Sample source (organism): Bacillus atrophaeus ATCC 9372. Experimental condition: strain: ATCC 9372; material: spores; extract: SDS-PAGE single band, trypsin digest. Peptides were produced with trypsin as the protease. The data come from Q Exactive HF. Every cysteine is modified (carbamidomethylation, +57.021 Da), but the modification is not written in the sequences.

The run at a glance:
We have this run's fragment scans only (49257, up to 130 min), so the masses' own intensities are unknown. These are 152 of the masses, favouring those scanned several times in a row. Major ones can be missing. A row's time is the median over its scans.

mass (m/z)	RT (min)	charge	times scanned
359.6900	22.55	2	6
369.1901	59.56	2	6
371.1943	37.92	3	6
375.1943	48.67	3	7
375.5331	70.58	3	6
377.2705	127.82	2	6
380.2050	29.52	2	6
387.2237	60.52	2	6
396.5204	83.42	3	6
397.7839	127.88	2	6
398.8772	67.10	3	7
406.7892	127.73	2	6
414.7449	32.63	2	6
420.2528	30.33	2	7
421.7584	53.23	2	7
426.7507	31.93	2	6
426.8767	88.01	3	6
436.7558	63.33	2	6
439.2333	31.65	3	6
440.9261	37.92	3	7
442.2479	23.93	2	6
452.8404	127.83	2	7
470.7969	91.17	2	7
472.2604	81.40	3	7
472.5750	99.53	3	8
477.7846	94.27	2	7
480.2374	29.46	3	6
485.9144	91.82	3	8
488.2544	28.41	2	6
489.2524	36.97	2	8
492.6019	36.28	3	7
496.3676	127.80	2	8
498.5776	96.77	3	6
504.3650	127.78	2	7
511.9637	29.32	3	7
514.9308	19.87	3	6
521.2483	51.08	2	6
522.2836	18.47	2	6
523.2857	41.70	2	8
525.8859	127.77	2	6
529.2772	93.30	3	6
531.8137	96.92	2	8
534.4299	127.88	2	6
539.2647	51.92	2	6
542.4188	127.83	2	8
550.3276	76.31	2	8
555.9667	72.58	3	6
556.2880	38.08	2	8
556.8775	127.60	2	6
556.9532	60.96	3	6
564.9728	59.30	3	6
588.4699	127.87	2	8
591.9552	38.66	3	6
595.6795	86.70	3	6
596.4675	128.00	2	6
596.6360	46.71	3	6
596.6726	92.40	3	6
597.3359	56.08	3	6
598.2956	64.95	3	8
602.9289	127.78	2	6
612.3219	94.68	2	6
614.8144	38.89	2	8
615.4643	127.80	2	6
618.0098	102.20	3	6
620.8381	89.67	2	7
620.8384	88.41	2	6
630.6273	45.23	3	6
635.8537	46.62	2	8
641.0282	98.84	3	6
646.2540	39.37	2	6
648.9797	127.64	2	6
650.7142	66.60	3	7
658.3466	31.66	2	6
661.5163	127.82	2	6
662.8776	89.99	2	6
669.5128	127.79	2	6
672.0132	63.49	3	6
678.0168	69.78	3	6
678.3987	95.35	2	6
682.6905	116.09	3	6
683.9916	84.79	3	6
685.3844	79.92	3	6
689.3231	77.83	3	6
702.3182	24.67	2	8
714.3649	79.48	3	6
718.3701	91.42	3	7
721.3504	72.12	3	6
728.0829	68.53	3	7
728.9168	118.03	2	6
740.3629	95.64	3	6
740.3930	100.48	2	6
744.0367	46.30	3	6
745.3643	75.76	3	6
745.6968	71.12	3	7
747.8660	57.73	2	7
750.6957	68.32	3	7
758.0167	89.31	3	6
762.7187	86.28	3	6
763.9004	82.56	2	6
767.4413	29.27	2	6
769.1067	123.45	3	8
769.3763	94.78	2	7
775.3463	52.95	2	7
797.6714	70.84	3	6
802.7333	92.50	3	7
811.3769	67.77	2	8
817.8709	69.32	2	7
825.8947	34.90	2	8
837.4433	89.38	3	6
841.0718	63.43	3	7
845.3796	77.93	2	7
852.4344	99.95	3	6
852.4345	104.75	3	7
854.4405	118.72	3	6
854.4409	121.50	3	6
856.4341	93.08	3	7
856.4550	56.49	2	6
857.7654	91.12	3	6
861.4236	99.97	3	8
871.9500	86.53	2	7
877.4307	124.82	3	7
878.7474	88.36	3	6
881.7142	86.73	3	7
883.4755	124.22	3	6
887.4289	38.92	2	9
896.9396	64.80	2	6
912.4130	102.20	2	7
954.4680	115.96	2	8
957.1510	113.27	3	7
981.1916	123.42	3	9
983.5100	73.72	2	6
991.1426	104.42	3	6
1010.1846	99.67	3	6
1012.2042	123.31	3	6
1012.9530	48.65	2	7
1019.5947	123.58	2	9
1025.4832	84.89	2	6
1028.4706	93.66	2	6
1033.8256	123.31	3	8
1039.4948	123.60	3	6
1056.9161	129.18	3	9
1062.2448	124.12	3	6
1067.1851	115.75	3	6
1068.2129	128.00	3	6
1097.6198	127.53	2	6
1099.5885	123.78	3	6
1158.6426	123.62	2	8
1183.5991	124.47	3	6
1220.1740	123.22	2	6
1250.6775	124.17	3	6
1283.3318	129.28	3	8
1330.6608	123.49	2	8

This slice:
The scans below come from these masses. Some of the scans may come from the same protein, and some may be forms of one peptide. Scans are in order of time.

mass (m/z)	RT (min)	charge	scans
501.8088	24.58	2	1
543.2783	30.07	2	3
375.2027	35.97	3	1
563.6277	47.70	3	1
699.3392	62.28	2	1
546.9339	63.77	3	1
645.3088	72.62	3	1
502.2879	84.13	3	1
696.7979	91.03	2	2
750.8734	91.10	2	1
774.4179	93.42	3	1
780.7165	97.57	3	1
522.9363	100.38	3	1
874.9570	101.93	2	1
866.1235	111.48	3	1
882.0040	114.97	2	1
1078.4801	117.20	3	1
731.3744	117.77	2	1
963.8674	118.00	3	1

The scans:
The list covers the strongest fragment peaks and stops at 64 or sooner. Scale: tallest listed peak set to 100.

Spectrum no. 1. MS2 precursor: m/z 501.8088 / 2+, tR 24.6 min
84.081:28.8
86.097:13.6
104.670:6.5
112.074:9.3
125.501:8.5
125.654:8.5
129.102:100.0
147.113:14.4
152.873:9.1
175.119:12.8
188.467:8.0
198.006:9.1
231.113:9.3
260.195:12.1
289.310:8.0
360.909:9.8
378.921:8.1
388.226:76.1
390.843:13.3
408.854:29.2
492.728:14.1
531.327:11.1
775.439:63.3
Fragment assignments: y1 +R 175.119 | y4 +KVE 531.327 | y6 +PF 775.439 | y6(2+) 388.226 | imm K-NH3 84.081
Candidates:
* KVPFKVER 0.90
Protein: YbbR-like domain-containing protein (BATR1942_19535, A0ABN3ZH51)

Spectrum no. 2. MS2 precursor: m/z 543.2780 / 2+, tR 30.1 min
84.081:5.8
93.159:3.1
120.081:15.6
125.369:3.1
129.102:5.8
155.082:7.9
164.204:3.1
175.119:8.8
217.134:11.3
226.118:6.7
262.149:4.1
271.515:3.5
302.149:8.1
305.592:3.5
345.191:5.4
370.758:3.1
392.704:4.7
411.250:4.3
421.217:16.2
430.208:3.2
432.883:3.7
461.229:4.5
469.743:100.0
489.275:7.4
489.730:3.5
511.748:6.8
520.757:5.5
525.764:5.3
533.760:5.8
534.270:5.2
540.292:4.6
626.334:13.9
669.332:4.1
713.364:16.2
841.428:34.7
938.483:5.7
Fragment assignments: y1 +R 175.119 | y2 +S 262.149 | y4 +NL 489.275 | y5 +H 626.334 | y6 +S 713.364 | y7(2+) +A 392.704 | y8 +G 841.428 | y8(2+) 421.217 | y9 +P 938.483 | y9(2+) 469.743 | b3 +FPG 302.149 | y9-NH3(2+) 461.229 | a2 217.134 | prec-H2O(2+) 534.270 | PG internal 155.082 | PGA internal 226.118 | imm F 120.081
Candidates:
* FPGASHNLSR 0.99
Protein: Acylaminoacyl-peptidase (BATR1942_13940, A0ABM5M0R1)

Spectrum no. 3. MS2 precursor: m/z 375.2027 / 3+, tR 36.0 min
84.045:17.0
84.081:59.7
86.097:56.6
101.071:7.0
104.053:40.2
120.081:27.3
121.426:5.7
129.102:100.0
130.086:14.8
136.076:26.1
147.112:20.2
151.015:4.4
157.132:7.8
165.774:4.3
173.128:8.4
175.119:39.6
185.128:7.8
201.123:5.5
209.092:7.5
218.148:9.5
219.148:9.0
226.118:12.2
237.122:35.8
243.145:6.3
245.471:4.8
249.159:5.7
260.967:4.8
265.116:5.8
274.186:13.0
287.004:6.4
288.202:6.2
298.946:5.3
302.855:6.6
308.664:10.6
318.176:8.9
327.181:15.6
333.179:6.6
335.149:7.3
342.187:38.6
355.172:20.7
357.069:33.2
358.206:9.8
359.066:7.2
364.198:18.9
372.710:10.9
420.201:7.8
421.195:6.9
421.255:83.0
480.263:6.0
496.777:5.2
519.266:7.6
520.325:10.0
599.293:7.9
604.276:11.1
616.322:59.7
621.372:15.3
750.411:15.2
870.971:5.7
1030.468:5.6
Fragment assignments: y1 +R 175.119 | y2 +V 274.186 | y3 +F 421.255 | y4 +V 520.325 | y5 +T 621.372 | y6 +E 750.411 | y8(2+) +NK 496.777 | b5 604.276 | imm E-H2O 84.045 | imm K-NH3 84.081 | imm M 104.053 | imm F 120.081
Candidates:
* MNKETVFVR 0.99
Protein: Acylaminoacyl-peptidase (BATR1942_13940, A0ABM5M0R1)

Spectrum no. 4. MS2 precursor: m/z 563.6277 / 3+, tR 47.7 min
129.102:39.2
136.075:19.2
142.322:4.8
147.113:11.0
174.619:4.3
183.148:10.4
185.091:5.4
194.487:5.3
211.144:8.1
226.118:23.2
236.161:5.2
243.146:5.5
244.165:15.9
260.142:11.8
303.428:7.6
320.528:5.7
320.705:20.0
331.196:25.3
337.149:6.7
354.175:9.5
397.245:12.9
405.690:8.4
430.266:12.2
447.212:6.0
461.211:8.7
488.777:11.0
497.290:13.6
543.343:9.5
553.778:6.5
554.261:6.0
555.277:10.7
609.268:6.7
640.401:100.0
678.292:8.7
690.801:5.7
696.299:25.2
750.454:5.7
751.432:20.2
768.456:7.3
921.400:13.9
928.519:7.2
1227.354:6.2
Fragment assignments: y1 +K 147.113 | y2 +P 244.165 | y3 +S 331.196 | y4 +V 430.266 | y5 +I 543.343 | y6 +P 640.401 | y6(2+) 320.705 | y7 +Q 768.456 | y9(2+) +PQ 497.290 | b2 +MK 260.142 | b5 +EGY 609.268 | b6 +S 696.299 | b8 +PQ 921.400 | b8(2+) 461.211 | y1-H2O 129.102 | y7-H2O 750.454 | y7-NH3 751.432 | y9-NH3(2+) 488.777 | b6-H2O 678.292 | PI-CO internal 183.148 | SP internal 185.091 | PI internal 211.144 | PQ internal 226.118 | PQQ internal 354.175 | PIVS internal 397.245 | imm Y 136.075
Candidates:
* MKEGYSPQQPIVSPK 0.99
Protein: YbbR-like domain-containing protein (BATR1942_19535, A0ABN3ZH51)

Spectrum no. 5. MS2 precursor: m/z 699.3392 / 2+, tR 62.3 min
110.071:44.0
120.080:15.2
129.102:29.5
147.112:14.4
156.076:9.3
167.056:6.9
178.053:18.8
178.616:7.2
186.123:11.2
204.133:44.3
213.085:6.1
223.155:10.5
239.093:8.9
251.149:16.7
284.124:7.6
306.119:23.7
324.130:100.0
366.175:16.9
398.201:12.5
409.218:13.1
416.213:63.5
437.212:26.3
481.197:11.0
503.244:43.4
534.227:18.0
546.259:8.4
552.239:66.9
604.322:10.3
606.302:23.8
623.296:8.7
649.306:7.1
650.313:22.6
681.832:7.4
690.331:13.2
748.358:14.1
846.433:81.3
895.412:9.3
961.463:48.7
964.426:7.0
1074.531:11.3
Fragment assignments: y1 +K 147.112 | y2 +G 204.133 | y4 +PD 416.213 | y5 +S 503.244 | y6 +F 650.313 | y8 +PV 846.433 | y9 +D 961.463 | y11(2+) +HL 606.302 | b3 +ADH 324.130 | b4 +L 437.212 | b5 +D 552.239 | b7 +PV 748.358 | y1-H2O 129.102 | y2-H2O 186.123 | y4-H2O 398.201 | b3-H2O 306.119 | b5-H2O 534.227 | a4 409.218 | prec-H2O(2+) 690.331 | DP internal 213.085 | HL-CO internal 223.155 | HL internal 251.149 | DHL internal 366.175 | imm H 110.071 | imm F 120.080
Candidates:
* ADHLDPVFSPDGK 0.99
Protein: Acylaminoacyl-peptidase (BATR1942_13940, A0ABM5M0R1)

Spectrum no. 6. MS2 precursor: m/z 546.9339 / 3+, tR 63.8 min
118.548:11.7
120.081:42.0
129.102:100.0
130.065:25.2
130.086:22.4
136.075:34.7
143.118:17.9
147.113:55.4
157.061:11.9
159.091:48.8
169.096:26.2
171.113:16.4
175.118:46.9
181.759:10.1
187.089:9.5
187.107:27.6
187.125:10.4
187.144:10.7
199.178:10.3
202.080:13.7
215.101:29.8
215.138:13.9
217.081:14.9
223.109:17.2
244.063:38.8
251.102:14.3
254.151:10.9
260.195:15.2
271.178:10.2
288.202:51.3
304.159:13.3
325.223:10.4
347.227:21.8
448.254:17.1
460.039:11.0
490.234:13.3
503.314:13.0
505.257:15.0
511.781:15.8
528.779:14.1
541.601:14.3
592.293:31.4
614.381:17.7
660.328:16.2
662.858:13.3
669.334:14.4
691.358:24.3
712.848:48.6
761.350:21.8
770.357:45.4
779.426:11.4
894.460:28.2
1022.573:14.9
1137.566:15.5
Fragment assignments: y1 +K 147.113 | y2 +I 260.195 | y3 +S 347.227 | y5 +GV 503.314 | y7 +FE 779.426 | y8 +D 894.460 | y9(2+) +K 511.781 | y10 +D 1137.566 | y12(2+) +EA 669.334 | y13(2+) +S 712.848 | y14(2+) +D 770.357 | b2 +VD 215.101 | y1-H2O 129.102 | y1-NH3 130.086 | y4-NH3(2+) 215.138 | y12-H2O(2+) 660.328 | y14-H2O(2+) 761.350 | a2 187.107 | imm F 120.081
Candidates:
* VDSEADKDFEGVSIK 0.99
Protein: YbbR-like domain-containing protein (BATR1942_19535, A0ABN3ZH51)

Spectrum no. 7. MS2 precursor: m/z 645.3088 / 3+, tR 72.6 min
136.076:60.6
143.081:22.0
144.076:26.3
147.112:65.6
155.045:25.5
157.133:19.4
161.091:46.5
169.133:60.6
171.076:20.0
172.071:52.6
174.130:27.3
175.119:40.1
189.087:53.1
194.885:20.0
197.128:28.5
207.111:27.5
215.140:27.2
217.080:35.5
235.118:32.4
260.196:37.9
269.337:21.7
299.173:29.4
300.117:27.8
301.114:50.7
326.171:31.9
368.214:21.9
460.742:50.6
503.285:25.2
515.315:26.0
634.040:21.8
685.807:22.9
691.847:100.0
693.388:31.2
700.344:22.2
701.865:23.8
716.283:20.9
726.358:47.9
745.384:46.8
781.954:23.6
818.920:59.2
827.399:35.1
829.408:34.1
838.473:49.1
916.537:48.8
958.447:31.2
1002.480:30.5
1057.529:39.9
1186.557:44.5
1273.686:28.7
Fragment assignments: y1 +K 147.112 | y4 +NKN 503.285 | y6 +YY 829.408 | y7 +E 958.447 | y8 +V 1057.529 | y9 +E 1186.557 | y11(2+) +PV 691.847 | b2 +TS 189.087 | b2-H2O 171.076 | b3-H2O 300.117 | a2 161.091 | imm Y 136.076
Candidates:
* TSESFPVEVEYYNKNK 0.99
Protein: YbbR-like domain-containing protein (BATR1942_19535, A0ABN3ZH51)

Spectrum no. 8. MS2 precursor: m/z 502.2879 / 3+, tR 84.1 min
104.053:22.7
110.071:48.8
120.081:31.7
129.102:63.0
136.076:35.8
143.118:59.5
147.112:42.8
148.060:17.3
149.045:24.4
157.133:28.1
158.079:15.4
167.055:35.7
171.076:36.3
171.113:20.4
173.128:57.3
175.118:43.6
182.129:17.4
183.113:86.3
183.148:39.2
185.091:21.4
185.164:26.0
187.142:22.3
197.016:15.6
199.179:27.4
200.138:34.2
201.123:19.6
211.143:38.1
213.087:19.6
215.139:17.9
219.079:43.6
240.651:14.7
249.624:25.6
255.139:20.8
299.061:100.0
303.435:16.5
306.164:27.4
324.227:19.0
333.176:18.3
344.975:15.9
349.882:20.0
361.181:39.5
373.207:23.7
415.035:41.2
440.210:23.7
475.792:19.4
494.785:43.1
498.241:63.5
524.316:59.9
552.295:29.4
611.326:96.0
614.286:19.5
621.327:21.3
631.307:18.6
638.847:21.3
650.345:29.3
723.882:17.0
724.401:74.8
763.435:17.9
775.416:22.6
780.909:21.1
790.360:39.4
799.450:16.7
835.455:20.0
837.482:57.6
Fragment assignments: y1 +R 175.118 | y3 +GE 361.181 | y4 +H 498.241 | y4(2+) 249.624 | y5 +L 611.326 | y5(2+) 306.164 | y6 +I 724.401 | y7 +L 837.482 | y8(2+) +L 475.792 | y9(2+) +P 524.316 | b4-H2O 440.210 | b6-H2O 650.345 | b7-H2O 763.435 | a2 200.138 | PLL internal 324.227 | imm H 110.071
Candidates:
* QVETPLLILHGER 0.99
Protein: Acylaminoacyl-peptidase (BATR1942_13940, A0ABM5M0R1)

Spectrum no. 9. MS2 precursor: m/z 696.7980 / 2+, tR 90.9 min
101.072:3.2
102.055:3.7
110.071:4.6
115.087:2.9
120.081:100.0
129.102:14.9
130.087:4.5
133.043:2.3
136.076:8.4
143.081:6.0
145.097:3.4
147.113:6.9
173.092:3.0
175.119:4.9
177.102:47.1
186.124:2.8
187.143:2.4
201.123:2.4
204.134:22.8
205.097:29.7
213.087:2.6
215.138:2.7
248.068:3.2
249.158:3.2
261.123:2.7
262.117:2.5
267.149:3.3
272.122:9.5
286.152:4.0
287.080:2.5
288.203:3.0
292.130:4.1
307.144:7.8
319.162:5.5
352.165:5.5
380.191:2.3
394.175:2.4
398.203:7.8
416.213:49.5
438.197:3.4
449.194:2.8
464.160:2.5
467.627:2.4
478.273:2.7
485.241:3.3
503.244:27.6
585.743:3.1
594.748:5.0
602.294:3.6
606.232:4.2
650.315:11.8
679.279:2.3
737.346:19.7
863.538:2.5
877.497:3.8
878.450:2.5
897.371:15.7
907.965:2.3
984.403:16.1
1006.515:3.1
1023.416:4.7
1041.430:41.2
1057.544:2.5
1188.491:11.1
Fragment assignments: y1 +K 147.113 | y2 +G 204.134 | y3 +D 319.162 | y4 +P 416.213 | y5 +S 503.244 | y6 +F 650.315 | y7 +S 737.346 | y8 +C 897.371 | y8(2+) 449.194 | y9 +S 984.403 | y10 +G 1041.430 | y11 +F 1188.491 | y11(2+) 594.748 | b2 +GF 205.097 | b3 +F 352.165 | y1-H2O 129.102 | y1-NH3 130.087 | y2-H2O 186.124 | y4-H2O 398.203 | y5-H2O 485.241 | y10-H2O 1023.416 | y11-H2O(2+) 585.743 | a2 177.102 | PD internal 213.087 | SC internal 248.068 | FGS internal 292.130 | imm F 120.081 | imm C(cam) 133.043
Candidates:
* GFFGSCSFSPDGK 0.99
Protein: Acylaminoacyl-peptidase (BATR1942_13940, A0ABM5M0R1)

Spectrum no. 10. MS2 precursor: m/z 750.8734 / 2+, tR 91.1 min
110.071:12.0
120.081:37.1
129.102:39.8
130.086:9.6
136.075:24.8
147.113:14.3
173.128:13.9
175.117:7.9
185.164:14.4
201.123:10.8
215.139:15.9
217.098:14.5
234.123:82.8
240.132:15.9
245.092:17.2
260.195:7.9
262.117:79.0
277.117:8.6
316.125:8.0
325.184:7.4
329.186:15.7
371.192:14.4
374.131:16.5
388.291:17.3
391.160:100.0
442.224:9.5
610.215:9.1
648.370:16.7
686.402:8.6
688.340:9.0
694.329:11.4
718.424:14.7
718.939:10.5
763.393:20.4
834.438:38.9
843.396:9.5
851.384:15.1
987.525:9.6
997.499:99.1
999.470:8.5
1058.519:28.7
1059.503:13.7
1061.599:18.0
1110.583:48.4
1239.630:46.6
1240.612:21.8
Fragment assignments: y1 +K 147.113 | y2 +L 260.195 | y3 +K 388.291 | y5 +ME 648.370 | y6 +D 763.393 | y7 +A 834.438 | y8 +Y 997.499 | y9 +I 1110.583 | y10 +E 1239.630 | b2 +NF 262.117 | b3 +E 391.160 | y1-H2O 129.102 | y1-NH3 130.086 | b2-NH3 245.092 | b3-NH3 374.131 | a2 234.123 | FE internal 277.117 | imm F 120.081 | imm Y 136.075
Candidates:
* NFEIYADMEKLK 0.99
Protein: YbbR-like domain-containing protein (BATR1942_19535, A0ABN3ZH51)

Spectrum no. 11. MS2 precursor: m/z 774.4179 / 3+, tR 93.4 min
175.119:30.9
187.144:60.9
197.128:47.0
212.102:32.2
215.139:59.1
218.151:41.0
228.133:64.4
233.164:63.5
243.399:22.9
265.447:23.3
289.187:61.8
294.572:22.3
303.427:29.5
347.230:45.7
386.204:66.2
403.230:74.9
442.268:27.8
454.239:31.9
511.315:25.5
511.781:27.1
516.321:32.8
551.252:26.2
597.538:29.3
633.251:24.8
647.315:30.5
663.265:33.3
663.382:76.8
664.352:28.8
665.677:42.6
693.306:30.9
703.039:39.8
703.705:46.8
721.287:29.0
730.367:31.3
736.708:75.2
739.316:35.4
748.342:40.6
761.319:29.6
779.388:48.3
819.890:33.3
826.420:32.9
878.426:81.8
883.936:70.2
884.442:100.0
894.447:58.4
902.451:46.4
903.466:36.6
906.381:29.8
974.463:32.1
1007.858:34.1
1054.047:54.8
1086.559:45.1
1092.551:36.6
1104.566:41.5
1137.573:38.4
Against scan 6, this peptide measures about 682.45 Da heavier. Recurring here: scan 6's y3, y8, y9(2+) and y10.
Fragment assignments: y3 +SIK 347.230 | y8 894.447 | y9(2+) +K 511.781 | y10 +D 1137.573 | y15(2+) 819.890 | y16(2+) +K 883.936 | y19(2+) +LNI 1054.047 | y20(2+) +T 1104.566 | b2 +IT 215.139 | b4 +LN 442.268 | b2-H2O 197.128 | a2 187.144 | y16(2+) iso1 884.442
Candidates:
* ITLNIKVDSEADKDFEGVSIK 0.90
Protein: YbbR-like domain-containing protein (BATR1942_19535, A0ABN3ZH51)

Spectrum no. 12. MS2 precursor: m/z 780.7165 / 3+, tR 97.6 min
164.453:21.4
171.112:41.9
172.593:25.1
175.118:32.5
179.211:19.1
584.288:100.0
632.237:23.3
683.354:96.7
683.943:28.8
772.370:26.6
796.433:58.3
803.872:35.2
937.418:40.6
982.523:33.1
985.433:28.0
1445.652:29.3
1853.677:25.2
Fragment assignments: y1 +R 175.118 | y5 584.288 | y6 +V 683.354 | y7 +I 796.433 | y8 +W 982.523 | b2 +LG 171.112
Candidates:
* LGVTGGSYGGFM(+15.99)TNWIVGHTNR 0.90
Protein: Acylaminoacyl-peptidase (BATR1942_13940, A0ABM5M0R1)

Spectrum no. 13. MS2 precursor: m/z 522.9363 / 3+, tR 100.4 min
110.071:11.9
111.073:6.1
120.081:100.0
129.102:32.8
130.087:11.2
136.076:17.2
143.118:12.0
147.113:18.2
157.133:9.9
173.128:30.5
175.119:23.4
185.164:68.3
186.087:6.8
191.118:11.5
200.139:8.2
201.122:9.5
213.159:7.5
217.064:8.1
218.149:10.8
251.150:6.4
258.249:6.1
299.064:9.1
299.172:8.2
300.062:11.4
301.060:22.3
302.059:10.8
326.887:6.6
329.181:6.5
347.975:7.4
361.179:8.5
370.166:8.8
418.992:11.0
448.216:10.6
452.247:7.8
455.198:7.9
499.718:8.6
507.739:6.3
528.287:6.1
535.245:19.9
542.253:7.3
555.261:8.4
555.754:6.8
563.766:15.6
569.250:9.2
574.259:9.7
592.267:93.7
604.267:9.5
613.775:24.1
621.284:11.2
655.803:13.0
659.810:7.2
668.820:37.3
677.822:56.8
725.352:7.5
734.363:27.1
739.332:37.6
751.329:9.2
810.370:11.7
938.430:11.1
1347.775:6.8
Fragment assignments: no assignments
Candidates: unknown

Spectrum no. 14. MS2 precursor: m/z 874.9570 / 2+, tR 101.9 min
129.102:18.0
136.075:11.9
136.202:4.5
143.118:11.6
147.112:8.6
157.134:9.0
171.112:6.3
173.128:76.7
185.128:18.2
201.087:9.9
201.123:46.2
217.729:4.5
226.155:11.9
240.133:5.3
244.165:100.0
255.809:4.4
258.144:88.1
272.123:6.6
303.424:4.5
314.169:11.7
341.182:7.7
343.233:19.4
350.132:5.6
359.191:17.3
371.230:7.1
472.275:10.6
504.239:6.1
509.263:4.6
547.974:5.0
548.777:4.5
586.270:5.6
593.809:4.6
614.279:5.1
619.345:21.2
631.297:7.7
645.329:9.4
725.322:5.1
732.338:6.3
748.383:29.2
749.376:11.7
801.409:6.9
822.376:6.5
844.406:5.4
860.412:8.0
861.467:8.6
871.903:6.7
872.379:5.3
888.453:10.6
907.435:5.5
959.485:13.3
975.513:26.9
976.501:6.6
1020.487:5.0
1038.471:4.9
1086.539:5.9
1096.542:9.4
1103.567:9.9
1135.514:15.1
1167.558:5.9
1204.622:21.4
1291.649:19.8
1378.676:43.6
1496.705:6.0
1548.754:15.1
Fragment assignments: y1 +K 147.112 | y2 +P 244.165 | y3 +D 359.191 | y4 +L 472.275 | y5 +F 619.345 | y6 +E 748.383 | y7 +I 861.467 | y8 +N 975.513 | y9 +Q 1103.567 | y10 +T 1204.622 | y11 +S 1291.649 | y12 +S 1378.676 | b2 +TV 201.123 | b3 +G 258.144 | b4 +L 371.230 | y1-H2O 129.102 | y2-H2O 226.155 | y3-H2O 341.182 | y9-NH3 1086.539 | y10-H2O(2+) 593.809 | b3-H2O 240.133 | a2 173.128 | a4 343.233 | GL-CO internal 143.118 | GL internal 171.112
Candidates:
* TVGLSSTQNIEFLDPK 0.99
Protein: YbbR-like domain-containing protein (BATR1942_19535, A0ABN3ZH51)
Probable second peptide in the scan: LAEAYDAFVM(+15.99)VDDAHASGVLGENGR (3+), giving b2 185.128 | b3 314.169 | y6 645.329 | y9 888.453 | y10 959.485 | y11 1096.542 | y15 1496.705

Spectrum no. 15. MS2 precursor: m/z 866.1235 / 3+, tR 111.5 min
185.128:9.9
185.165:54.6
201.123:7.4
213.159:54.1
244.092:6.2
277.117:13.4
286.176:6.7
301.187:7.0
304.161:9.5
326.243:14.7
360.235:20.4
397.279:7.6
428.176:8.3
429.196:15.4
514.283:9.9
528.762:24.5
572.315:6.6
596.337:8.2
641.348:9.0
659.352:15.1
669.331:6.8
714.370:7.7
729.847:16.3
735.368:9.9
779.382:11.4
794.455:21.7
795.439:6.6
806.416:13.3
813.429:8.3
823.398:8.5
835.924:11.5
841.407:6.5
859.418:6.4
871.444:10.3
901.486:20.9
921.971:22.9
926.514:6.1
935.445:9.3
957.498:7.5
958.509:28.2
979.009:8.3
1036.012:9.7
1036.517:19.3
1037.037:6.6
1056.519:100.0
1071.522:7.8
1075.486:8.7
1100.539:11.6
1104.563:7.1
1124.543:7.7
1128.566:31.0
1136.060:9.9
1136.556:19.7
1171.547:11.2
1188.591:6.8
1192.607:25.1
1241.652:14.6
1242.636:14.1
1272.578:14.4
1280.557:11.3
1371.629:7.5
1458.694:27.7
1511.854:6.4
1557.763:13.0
Fragment assignments: y3 +GKR 360.235 | y5 +PD 572.315 | y6 +S 659.352 | y9 +PHY 1056.519 | y9(2+) 528.762 | y10 +D 1171.547 | y11 +T 1272.578 | y13 +SV 1458.694 | y13(2+) 729.847 | y14 +V 1557.763 | y14(2+) 779.382 | y15(2+) +L 835.924 | y16(2+) +A 871.444 | y17(2+) +T 921.971 | y19(2+) +DI 1036.012 | y20(2+) +E 1100.539 | y21(2+) +A 1136.060 | y22(2+) +L 1192.607 | b2 +LV 213.159 | b3 +L 326.243 | b4 +A 397.279 | b6 +ED 641.348 | b9 +ITA 926.514 | a2 185.165 | LA internal 185.128 | VT internal 201.123 | ITA internal 286.176 | LAED internal 429.196 | y19(2+) iso1 1036.517 | y21(2+) iso1 1136.556
Candidates:
* LVLAEDITALVSVTDPHYSPDGKR 0.99
Protein: Acylaminoacyl-peptidase (BATR1942_13940, A0ABM5M0R1)
Probable second peptide in the scan: EMVKEEISELQDETEAMTDQLK (3+), giving y6 735.368 | b7 859.418 | y8 935.445 | y11 1280.557

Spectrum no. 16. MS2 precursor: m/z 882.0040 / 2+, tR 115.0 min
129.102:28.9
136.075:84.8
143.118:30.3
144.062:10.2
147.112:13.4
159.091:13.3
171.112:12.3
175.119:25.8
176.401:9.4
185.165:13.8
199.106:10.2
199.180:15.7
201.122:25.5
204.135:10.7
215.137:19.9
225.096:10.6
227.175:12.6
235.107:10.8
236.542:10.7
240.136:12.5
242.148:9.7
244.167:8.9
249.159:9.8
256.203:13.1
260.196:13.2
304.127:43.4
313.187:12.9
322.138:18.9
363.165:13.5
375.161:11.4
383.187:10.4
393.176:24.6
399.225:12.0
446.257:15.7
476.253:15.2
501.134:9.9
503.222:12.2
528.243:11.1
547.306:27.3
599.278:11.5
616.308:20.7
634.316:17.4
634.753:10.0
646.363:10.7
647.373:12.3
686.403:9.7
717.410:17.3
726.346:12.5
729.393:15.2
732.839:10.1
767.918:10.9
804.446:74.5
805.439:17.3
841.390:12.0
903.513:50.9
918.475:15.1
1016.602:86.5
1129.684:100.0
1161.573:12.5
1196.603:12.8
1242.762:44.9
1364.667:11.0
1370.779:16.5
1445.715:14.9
Fragment assignments: y1 +K 147.112 | y2 +I 260.196 | y4 +GE 446.257 | y5 +T 547.306 | y7 +AV 717.410 | y8 +S 804.446 | y9 +V 903.513 | y10 +L 1016.602 | y11 +I 1129.684 | y12 +I 1242.762 | b3 +GTY 322.138 | b4 +A 393.176 | b6 +QI 634.316 | y1-H2O 129.102 | b3-H2O 304.127 | b4-H2O 375.161 | b5-H2O 503.222 | b6-H2O 616.308 | b7-H2O 729.393 | AV-CO internal 143.118 | AV internal 171.112 | II-CO internal 199.180 | VT internal 201.122 | II internal 227.175 | YA internal 235.107 | QI internal 242.148 | AQI internal 313.187 | YAQ internal 363.165 | imm Y 136.075
Candidates:
* GTYAQIILVSAVTGEIK 0.99
Protein: Acylaminoacyl-peptidase (BATR1942_13940, A0ABM5M0R1)

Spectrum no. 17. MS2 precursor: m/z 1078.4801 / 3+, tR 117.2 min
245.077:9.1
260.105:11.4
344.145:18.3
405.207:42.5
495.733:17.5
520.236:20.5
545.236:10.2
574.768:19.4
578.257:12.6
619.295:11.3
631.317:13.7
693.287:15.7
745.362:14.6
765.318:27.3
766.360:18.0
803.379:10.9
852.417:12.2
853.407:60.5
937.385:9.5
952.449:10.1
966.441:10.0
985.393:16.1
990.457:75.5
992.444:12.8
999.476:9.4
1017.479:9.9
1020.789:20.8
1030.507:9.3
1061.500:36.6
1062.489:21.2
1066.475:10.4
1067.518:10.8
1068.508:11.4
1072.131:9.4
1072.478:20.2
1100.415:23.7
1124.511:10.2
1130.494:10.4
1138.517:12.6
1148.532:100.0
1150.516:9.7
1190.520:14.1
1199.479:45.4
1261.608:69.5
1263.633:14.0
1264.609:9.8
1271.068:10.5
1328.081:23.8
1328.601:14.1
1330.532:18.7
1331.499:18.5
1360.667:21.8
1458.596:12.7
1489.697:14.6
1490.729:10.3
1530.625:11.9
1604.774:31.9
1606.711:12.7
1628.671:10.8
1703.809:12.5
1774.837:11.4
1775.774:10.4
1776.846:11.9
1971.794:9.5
Fragment assignments: y3 +TER 405.207 | y4 +D 520.236 | y5 +V 619.295 | y6 +F 766.360 | y7 +S 853.407 | y8 +H 990.457 | y8(2+) 495.733 | y9 +A 1061.500 | y10 +S 1148.532 | y10(2+) 574.768 | y11 +I 1261.608 | y11(2+) 631.317 | y12 +V 1360.667 | y13(2+) +E 745.362 | y14 +D 1604.774 | y15 +V 1703.809 | y15(2+) 852.417 | y16 +A 1774.837 | y18(2+) +MQ 1017.479 | y20(2+) +DV 1124.511 | y23(2+) +DYE 1328.081 | y26(3+) +GGK 966.441 | b6 578.257 | b7 +D 693.287 | b9 +YE 985.393 | b10 +D 1100.415 | b11 +V 1199.479 | b12 +M 1330.532 | b13 +Q 1458.596 | b14(2+) +A 765.318 | b15 +V 1628.671 | b18 +DEV 1971.794 | b22(2+) 1190.520 | prec-H2O(3+) 1072.131 | prec-NH3(3+) 1072.478 | ED internal 245.077 | MQ internal 260.105 | EDV internal 344.145
Candidates:
* GDYGGKDYEDVMQAVDEVISAHSFVDTER with an M+1 precursor 0.80
* GDYGGKDYEDVMQ(+0.98)AVDEVISAHSFVDTER 0.05
Protein: Acylaminoacyl-peptidase (BATR1942_13940, A0ABM5M0R1)

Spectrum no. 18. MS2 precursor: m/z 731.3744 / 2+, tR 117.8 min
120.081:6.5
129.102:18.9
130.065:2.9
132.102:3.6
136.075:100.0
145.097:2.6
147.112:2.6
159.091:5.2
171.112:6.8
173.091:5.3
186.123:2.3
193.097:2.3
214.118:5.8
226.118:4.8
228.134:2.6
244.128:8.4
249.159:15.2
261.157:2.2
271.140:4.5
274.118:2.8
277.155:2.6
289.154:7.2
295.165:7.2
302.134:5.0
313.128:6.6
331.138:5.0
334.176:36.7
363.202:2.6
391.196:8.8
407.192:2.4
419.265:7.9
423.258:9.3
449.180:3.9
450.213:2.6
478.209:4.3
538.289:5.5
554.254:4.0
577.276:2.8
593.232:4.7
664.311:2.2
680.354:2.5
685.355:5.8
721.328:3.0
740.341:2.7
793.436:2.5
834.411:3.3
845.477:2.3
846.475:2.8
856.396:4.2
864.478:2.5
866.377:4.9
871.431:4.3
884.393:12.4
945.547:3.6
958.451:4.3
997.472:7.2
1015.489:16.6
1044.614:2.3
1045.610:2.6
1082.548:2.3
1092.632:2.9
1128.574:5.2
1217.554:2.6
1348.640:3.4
Fragment assignments: y1 +L 132.102 | y2 +Y 295.165 | y3 +K 423.258 | y4 +D 538.289 | y5 +F 685.355 | y6 +W 871.431 | y7 +S 958.451 | y8 +G 1015.489 | y9 +I 1128.574 | y11 +GY 1348.640 | b2 +LG 171.112 | b3 +Y 334.176 | y2-H2O 277.155 | y8-H2O 997.472 | DK internal 244.128 | SW internal 274.118 | GSW-H2O internal 313.128 | GSW internal 331.138 | FDK internal 391.196 | DKY internal 407.192 | WFD internal 449.180 | GSWF internal 478.209 | WFDK internal 577.276 | imm F 120.081 | imm Y 136.075 | imm W 159.091
Candidates:
* LGYIGSWFDKYL 0.99
Protein: Acylaminoacyl-peptidase (BATR1942_13940, A0ABM5M0R1)

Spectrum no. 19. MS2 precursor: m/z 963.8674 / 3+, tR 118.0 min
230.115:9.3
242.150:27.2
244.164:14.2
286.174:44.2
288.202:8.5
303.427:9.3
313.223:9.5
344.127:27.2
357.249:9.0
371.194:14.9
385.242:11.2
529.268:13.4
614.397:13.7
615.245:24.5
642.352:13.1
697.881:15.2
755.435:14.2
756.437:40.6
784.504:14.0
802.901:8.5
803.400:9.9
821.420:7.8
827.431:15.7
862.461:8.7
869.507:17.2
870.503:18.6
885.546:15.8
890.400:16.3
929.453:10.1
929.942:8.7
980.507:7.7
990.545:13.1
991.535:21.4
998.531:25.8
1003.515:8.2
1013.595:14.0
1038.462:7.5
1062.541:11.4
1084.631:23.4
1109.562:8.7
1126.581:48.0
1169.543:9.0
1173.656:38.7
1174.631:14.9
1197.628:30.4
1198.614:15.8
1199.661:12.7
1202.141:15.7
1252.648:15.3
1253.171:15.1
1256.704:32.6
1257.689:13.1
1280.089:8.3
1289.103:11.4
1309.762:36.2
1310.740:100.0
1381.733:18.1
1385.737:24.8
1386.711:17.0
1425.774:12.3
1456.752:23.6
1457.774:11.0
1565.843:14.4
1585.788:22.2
Fragment assignments: y5 529.268 | y6 +I 642.352 | y7 +I 755.435 | y10 +GAD 998.531 | y12 +GA 1126.581 | y13 +A 1197.628 | y15 +AL 1381.733 | y17 +AI 1565.843 | y27(2+) 1202.141 | b3 +TAL 286.174 | b4 +V 385.242 | y10-H2O 980.507 | y12-NH3 1109.562 | y31-NH3(2+) 1385.737 | a4 357.249 | GIA internal 242.150 | y7 iso1 756.437
Candidates:
* TALVTGPGTGIGQGIAIALAGAGADIIGTSHK with an M+1 precursor 0.90
Protein: 2-deoxy-D-gluconate 3-dehydrogenase (BATR1942_08925, A0ABM5LXP2)

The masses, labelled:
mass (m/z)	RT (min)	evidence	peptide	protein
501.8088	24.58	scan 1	KVPFKVER	YbbR-like domain-containing protein (A0ABN3ZH51)
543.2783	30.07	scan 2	FPGASHNLSR	Acylaminoacyl-peptidase (A0ABM5M0R1)
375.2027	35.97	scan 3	MNKETVFVR	Acylaminoacyl-peptidase (A0ABM5M0R1)
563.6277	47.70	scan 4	MKEGYSPQQPIVSPK	YbbR-like domain-containing protein (A0ABN3ZH51)
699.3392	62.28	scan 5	ADHLDPVFSPDGK	Acylaminoacyl-peptidase (A0ABM5M0R1)
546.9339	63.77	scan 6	VDSEADKDFEGVSIK	YbbR-like domain-containing protein (A0ABN3ZH51)
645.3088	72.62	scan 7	TSESFPVEVEYYNKNK	YbbR-like domain-containing protein (A0ABN3ZH51)
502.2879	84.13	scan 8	QVETPLLILHGER	Acylaminoacyl-peptidase (A0ABM5M0R1)
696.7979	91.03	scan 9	GFFGSCSFSPDGK	Acylaminoacyl-peptidase (A0ABM5M0R1)
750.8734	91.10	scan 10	NFEIYADMEKLK	YbbR-like domain-containing protein (A0ABN3ZH51)
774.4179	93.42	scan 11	ITLNIKVDSEADKDFEGVSIK	YbbR-like domain-containing protein (A0ABN3ZH51)
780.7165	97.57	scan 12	LGVTGGSYGGFM(+15.99)TNWIVGHTNR	Acylaminoacyl-peptidase (A0ABM5M0R1)
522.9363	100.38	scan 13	unknown	-
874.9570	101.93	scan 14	TVGLSSTQNIEFLDPK	YbbR-like domain-containing protein (A0ABN3ZH51)
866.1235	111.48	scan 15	LVLAEDITALVSVTDPHYSPDGKR	Acylaminoacyl-peptidase (A0ABM5M0R1)
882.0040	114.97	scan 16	GTYAQIILVSAVTGEIK	Acylaminoacyl-peptidase (A0ABM5M0R1)
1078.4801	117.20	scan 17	GDYGGKDYEDVMQAVDEVISAHSFVDTER with an M+1 precursor (uncertain)	Acylaminoacyl-peptidase (A0ABM5M0R1)
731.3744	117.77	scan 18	LGYIGSWFDKYL	Acylaminoacyl-peptidase (A0ABM5M0R1)
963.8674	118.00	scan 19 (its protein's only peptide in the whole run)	TALVTGPGTGIGQGIAIALAGAGADIIGTSHK with an M+1 precursor	2-deoxy-D-gluconate 3-dehydrogenase (A0ABM5LXP2) (rests on one peptide)

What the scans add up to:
- Scans 1, 4, 6, 7, 10, 11 and 14: 7 peptides of YbbR-like domain-containing protein (BATR1942_19535, A0ABN3ZH51). These scans cover residues 94-105, 139-169, 236-243 and 312-348 of its 479 residues.
- Scans 2, 3, 5, 8, 9, 12, 15, 16, 17 and 18: 10 peptides of Acylaminoacyl-peptidase (BATR1942_13940, A0ABM5M0R1). These scans cover residues 4-27, 166-182, 189-201, 239-251, 484-534, 587-599, 618-636 and 647-658 of its 658 residues.